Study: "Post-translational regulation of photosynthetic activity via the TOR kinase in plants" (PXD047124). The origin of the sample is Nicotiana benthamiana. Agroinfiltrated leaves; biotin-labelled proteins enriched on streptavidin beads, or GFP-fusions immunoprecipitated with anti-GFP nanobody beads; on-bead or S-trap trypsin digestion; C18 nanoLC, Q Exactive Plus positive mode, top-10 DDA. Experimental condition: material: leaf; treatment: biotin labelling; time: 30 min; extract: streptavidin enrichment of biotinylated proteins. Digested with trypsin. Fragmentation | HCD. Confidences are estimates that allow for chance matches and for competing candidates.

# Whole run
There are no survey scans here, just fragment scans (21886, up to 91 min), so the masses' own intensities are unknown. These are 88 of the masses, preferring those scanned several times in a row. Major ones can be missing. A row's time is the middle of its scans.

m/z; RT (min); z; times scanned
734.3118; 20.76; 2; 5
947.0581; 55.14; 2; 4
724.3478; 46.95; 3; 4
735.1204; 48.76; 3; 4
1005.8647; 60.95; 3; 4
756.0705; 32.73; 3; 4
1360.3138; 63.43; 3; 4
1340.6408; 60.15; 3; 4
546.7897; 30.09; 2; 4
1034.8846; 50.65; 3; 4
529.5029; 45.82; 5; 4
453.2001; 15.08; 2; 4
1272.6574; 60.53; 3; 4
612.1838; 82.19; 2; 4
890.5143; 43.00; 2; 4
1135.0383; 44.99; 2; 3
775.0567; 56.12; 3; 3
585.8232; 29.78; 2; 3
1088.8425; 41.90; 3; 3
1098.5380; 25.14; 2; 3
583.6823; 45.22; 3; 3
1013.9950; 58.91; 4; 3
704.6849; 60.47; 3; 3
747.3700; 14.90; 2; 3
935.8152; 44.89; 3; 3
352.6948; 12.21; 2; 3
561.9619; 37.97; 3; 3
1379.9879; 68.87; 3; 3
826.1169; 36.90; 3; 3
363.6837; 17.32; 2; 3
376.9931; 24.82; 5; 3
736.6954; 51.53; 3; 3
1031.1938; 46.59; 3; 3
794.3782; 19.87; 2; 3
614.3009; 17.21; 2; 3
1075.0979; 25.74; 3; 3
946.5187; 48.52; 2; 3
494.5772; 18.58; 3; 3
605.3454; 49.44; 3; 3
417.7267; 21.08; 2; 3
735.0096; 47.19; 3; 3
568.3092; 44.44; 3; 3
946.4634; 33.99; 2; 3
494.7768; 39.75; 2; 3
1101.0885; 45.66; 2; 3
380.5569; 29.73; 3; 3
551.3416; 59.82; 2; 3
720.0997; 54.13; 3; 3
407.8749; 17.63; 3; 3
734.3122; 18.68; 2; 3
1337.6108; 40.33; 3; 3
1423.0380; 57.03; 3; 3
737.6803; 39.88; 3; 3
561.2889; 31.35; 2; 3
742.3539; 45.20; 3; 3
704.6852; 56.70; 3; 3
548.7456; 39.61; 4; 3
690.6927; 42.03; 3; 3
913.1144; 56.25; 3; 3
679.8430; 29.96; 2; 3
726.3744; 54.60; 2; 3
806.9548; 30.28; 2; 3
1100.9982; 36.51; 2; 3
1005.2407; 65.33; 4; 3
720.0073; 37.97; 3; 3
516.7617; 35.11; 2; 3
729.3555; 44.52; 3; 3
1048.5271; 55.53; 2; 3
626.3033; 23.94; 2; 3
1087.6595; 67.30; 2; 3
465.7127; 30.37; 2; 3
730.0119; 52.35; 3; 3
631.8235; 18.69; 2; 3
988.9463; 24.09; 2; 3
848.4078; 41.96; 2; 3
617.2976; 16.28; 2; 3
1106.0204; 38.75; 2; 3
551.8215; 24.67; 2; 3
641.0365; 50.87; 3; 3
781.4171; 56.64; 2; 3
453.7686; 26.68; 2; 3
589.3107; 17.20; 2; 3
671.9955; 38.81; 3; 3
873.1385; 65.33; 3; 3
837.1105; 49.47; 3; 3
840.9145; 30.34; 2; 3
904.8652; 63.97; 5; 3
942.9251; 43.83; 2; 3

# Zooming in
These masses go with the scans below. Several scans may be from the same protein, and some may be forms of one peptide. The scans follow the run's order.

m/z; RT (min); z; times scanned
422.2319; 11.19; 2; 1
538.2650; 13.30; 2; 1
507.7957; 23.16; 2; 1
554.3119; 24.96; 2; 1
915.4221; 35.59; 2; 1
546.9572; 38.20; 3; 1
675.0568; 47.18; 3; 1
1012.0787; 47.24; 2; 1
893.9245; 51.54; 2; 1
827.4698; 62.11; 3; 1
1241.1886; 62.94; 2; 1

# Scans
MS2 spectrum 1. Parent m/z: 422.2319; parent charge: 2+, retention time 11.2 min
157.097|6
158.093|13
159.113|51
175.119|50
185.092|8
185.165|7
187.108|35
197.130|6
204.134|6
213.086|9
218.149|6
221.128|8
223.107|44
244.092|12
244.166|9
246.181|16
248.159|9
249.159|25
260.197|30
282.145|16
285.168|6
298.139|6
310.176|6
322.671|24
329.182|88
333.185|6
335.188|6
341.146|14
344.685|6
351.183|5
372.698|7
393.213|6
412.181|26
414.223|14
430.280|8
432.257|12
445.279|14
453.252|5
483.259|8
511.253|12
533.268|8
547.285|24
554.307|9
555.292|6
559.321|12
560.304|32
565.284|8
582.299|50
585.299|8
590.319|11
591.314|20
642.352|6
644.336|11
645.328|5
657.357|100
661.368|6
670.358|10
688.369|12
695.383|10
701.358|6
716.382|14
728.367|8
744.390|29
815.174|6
Sequence: VSPDQAVK (98%)
Peaks accounted for: 246.181 [y2], 445.279 [y4], 560.304 [y5], 657.357 [y6], 329.182 [y6²⁺], 744.390 [y7], 372.698 [y7²⁺], 187.108 [b2], 159.113 [a2], 341.146 [int PDQ], 412.181 [int PDQA], 511.253 [int PDQAV]

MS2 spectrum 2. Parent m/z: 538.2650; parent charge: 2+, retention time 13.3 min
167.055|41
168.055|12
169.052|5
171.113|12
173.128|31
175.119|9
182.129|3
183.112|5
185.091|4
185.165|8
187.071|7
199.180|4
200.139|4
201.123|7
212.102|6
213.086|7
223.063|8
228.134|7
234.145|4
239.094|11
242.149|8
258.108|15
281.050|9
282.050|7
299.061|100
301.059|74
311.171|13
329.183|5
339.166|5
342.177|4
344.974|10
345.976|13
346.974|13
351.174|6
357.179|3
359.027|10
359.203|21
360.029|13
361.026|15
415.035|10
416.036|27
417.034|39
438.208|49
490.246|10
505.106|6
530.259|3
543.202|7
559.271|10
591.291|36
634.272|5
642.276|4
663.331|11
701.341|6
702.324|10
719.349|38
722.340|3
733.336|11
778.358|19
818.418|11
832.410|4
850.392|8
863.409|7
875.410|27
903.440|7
Sequence: EGAVQTMPSR (99%)
Peaks accounted for: 175.119 [y1], 359.203 [y3], 490.246 [y4], 591.291 [y5], 719.349 [y6], 818.418 [y7], 187.071 [b2], 258.108 [b3], 357.179 [b4], 342.177 [y3-NH3], 701.341 [y6-H2O], 702.324 [y6-NH3], 351.174 [y6-H2O²⁺], 339.166 [b4-H2O], 329.183 [a4], 228.134 [int GAV]

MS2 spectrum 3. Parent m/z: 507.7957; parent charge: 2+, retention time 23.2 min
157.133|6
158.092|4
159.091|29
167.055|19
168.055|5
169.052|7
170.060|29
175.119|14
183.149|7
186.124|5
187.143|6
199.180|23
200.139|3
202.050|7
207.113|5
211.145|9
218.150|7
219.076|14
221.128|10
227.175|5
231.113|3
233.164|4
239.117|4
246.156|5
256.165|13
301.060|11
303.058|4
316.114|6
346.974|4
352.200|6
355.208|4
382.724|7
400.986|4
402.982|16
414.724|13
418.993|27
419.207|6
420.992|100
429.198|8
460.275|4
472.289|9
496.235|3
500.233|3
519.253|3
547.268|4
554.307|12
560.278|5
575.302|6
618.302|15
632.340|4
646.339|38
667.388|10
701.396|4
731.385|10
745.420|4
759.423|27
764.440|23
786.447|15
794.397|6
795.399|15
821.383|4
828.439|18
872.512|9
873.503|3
Sequence: AALIADEIAK (90%)
Peaks accounted for: 218.150 [y2], 460.275 [y4], 575.302 [y5], 646.339 [y6], 759.423 [y7], 872.512 [y8], 256.165 [b3], 200.139 [y2-H2O]
Another precursor seems to contribute: WPLAQPM[+15.9949]R (2+, m/z 507.76): 175.119 [y1], 419.207 [y3], 547.268 [y4], 618.302 [y5], 731.385 [y6], 828.439 [y7]

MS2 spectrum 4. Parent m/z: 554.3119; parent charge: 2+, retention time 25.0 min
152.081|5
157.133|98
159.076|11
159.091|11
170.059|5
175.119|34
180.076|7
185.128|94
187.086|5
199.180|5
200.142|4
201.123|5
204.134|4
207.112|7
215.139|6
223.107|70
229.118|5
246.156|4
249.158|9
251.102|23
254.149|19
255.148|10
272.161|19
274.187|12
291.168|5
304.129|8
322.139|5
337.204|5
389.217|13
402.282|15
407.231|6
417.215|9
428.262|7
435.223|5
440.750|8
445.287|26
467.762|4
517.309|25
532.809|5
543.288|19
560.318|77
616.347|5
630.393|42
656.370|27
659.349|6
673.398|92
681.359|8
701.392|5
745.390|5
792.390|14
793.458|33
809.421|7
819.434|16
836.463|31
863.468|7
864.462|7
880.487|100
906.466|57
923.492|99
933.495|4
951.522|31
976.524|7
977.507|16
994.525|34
Sequence: IASTTARYPK (99%)
Peaks accounted for: 407.231 [y3], 836.463 [y7], 923.492 [y8], 994.525 [y9], 185.128 [b2], 272.161 [b3], 701.392 [b7], 864.462 [b8], 389.217 [y3-H2O], 819.434 [y7-NH3], 906.466 [y8-NH3], 976.524 [y9-H2O], 977.507 [y9-NH3], 254.149 [b3-H2O], 157.133 [a2], 673.398 [a7]

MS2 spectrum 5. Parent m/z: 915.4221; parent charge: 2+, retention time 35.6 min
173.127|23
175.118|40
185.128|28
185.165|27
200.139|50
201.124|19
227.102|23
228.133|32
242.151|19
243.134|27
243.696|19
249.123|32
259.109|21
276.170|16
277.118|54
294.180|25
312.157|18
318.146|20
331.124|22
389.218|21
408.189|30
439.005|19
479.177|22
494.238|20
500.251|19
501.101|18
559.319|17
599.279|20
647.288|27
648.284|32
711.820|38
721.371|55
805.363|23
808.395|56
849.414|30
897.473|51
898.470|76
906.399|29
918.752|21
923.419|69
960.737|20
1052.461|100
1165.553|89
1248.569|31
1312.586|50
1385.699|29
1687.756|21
Sequence: EFLQM[+15.9949]LEDSGGANQFK (99%)
Peaks accounted for: 294.180 [y2], 721.371 [y7], 808.395 [y8], 923.419 [y9], 1052.461 [y10], 1165.553 [y11], 1312.586 [y12], 277.118 [b2], 276.170 [y2-H2O], 648.284 [y12-NH3²⁺], 711.820 [y13-H2O²⁺], 259.109 [b2-H2O], 500.251 [b4-H2O], 647.288 [b5-H2O], 249.123 [a2], 906.399 [p-H2O²⁺], 242.151 [int LQ], 243.134 [int LE], 389.218 [int FLQ]

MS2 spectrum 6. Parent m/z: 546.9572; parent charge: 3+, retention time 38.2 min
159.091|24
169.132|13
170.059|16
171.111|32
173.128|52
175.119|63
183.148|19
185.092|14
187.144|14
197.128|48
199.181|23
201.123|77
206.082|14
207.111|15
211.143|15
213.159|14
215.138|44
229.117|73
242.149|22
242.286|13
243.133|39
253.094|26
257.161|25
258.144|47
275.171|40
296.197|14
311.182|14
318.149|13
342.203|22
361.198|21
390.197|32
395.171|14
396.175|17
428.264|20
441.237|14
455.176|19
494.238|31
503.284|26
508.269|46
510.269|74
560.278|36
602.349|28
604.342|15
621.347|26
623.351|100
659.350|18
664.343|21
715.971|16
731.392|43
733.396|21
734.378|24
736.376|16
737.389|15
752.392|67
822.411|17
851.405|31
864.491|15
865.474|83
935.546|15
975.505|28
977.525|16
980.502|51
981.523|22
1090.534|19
Sequence: GILQHDPFEVLDQK (99%)
Peaks accounted for: 275.171 [y2], 390.197 [y3], 503.284 [y4], 602.349 [y5], 731.392 [y6], 975.505 [y8], 1090.534 [y9], 171.111 [b2], 664.343 [b6], 257.161 [y2-H2O], 258.144 [y2-NH3], 560.278 [b10-NH3²⁺]

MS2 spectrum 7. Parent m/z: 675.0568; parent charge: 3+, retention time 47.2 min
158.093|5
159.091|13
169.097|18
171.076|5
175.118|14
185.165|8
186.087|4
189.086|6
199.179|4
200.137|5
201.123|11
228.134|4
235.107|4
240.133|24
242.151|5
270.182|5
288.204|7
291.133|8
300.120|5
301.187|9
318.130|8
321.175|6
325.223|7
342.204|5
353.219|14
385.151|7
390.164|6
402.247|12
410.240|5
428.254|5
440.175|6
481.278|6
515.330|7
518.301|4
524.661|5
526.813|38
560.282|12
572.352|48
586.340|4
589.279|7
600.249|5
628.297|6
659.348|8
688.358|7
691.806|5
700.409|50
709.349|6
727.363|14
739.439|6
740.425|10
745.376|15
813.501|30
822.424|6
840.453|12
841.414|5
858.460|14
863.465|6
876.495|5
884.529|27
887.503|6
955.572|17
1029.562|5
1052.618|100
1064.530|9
Sequence: TSELSAVGLLPAALQGINIR (99%)
Peaks accounted for: 175.118 [y1], 288.204 [y2], 402.247 [y3], 515.330 [y4], 572.352 [y5], 700.409 [y6], 813.501 [y7], 884.529 [y8], 955.572 [y9], 1052.618 [y10], 526.813 [y10²⁺], 189.086 [b2], 318.130 [b3], 589.279 [b6], 688.358 [b7], 745.376 [b8], 858.460 [b9], 158.093 [y1-NH3], 518.301 [y10-NH3²⁺], 171.076 [b2-H2O], 300.120 [b3-H2O], 727.363 [b8-H2O], 840.453 [b9-H2O], 169.097 [int PA], 186.087 [int QG], 200.137 [int IN-CO], 201.123 [int LS], 228.134 [int IN], 240.133 [int PAA], 242.151 [int LQ], 270.182 [int VGL], 353.219 [int LPAA], 481.278 [int PAALQ]

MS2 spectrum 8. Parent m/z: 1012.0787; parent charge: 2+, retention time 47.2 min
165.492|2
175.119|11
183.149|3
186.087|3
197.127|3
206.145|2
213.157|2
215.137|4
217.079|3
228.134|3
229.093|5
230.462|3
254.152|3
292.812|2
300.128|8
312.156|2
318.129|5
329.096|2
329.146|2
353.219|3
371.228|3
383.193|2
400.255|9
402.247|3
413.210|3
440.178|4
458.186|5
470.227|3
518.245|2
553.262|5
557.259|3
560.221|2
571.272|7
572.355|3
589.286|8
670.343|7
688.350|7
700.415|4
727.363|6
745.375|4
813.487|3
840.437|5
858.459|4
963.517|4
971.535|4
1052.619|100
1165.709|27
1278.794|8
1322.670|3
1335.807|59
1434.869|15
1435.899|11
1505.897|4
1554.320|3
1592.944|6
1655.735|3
Same neutral mass as scan 7, in a different charge state and at about the same time. Shared peaks include scan 7's b8, b9, y1, y3, y5, y6, y7 and y10.
Sequence: TSELSAVGLLPAALQGINIR (99%)
Peaks accounted for: 175.119 [y1], 402.247 [y3], 572.355 [y5], 700.415 [y6], 813.487 [y7], 1052.619 [y10], 1165.709 [y11], 1278.794 [y12], 1335.807 [y13], 1434.869 [y14], 1505.897 [y15], 1592.944 [y16], 318.129 [b3], 518.245 [b5], 589.286 [b6], 688.350 [b7], 745.375 [b8], 858.459 [b9], 971.535 [b10], 413.210 [b4-H2O], 571.272 [b6-H2O], 670.343 [b7-H2O], 727.363 [b8-H2O], 840.437 [b9-H2O], 186.087 [int QG], 228.134 [int IN], 353.219 [int LPAA], 371.228 [int LSAV]

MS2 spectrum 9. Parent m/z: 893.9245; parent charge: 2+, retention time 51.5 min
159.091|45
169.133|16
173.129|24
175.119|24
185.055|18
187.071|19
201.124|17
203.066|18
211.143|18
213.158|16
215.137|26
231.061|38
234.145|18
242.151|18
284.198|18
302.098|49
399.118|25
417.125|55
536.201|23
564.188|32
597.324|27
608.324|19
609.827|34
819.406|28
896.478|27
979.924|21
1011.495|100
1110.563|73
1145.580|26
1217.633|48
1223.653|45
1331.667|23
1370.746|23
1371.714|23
Sequence: DDADFLVDALDYSISK (99%)
Peaks accounted for: 234.145 [y2], 597.324 [y5], 896.478 [y8], 1011.495 [y9], 1110.563 [y10], 1223.653 [y11], 231.061 [b2], 302.098 [b3], 417.125 [b4], 564.188 [b5], 399.118 [b4-H2O], 203.066 [a2], 536.201 [a5], 173.129 [int SI-CO], 187.071 [int DA], 201.124 [int SI], 213.158 [int LV]

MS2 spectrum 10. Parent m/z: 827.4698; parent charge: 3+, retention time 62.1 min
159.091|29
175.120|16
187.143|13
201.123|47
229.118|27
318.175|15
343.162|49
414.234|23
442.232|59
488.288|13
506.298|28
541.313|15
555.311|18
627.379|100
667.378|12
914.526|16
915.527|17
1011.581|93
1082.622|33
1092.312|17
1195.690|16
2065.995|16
Sequence: DLNVIGFGLIGWLAPSSIPVINGK (90%)
Peaks accounted for: 318.175 [y3], 627.379 [y6], 914.526 [y9], 1011.581 [y10], 506.298 [y10²⁺], 1082.622 [y11], 1195.690 [y12], 229.118 [b2], 343.162 [b3], 442.232 [b4], 555.311 [b5], 414.234 [y4-NH3], 201.123 [a2], 159.091 [W immonium], 915.527 [y9 isotope]

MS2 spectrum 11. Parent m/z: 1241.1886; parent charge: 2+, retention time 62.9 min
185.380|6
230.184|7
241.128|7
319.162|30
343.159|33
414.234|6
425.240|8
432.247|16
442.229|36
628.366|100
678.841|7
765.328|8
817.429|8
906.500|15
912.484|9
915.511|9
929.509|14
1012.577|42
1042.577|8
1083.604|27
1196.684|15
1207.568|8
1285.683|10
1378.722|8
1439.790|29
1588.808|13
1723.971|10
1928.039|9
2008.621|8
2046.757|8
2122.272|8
Compared with scan 10, this peptide measures about 0.98 Da heavier. Recurring here: that scan's b3 and b4. Shifted by that mass: that scan's y6 to 628.366, y9 to 915.511, y10 to 1012.577, y11 to 1083.604, y12 to 1196.684.
Sequence: DLNVIGFGLIGWLAPSSIPVIN[+0.9840]GK (85%)
Peaks accounted for: 319.162 [y3], 432.247 [y4], 628.366 [y6], 915.511 [y9], 1012.577 [y10], 1083.604 [y11], 1196.684 [y12], 1439.790 [y14], 343.159 [b3], 442.229 [b4], 929.509 [b9], 1042.577 [b10], 1285.683 [b12], 414.234 [y4-H2O], 912.484 [b9-NH3], 425.240 [int PVIN[+0.9840]]

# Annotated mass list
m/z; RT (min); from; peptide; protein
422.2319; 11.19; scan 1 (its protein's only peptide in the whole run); VSPDQAVK; diaminopimelate epimerase (A0A1U7WJV5) (rests on one peptide)
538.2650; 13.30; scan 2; EGAVQTMPSR; Uncharacterized protein LOC104235495 (A0A1U7XM61)
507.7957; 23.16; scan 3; AALIADEIAK; Pyruvate, phosphate dikinase (A0A1U7X0K9)
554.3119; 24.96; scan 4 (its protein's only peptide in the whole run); IASTTARYPK; Uncharacterized protein LOC107827053 isoform X1 (A0AC58RZ23) (rests on one peptide)
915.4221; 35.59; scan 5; EFLQM[+15.9949]LEDSGGANQFK; Uncharacterized protein LOC104235495 (A0A1U7XM61)
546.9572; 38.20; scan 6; GILQHDPFEVLDQK; Pyruvate, phosphate dikinase (A0A1U7X0K9)
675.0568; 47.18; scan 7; TSELSAVGLLPAALQGINIR; Glucose-6-phosphate isomerase (A0A1U7W784)
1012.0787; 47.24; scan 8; TSELSAVGLLPAALQGINIR; Glucose-6-phosphate isomerase (A0A1U7W784)
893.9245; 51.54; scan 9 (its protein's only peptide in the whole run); DDADFLVDALDYSISK; alanine--glyoxylate transaminase (A0A1U7WGR1) (rests on one peptide)
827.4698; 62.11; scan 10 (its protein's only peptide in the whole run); DLNVIGFGLIGWLAPSSIPVINGK; Photosystem I subunit O-like isoform X1 (A0A1U7XR26) (rests on one peptide)
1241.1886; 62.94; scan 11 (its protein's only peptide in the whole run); DLNVIGFGLIGWLAPSSIPVIN[+0.9840]GK; Photosystem I subunit O-like isoform X1 (A0A1U7XR26) (rests on one peptide)

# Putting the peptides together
- Scans 2 and 5: 2 peptides of Uncharacterized protein LOC104235495 (LOC104235495, A0A1U7XM61, Nicotiana sylvestris). These scans cover residues 228-237 and 544-559 of its 931 residues.
- Scans 3 and 6: 2 peptides of Pyruvate, phosphate dikinase (LOC104229459, A0A1U7X0K9, Nicotiana sylvestris). These scans cover residues 839-848 and 883-896 of its 961 residues.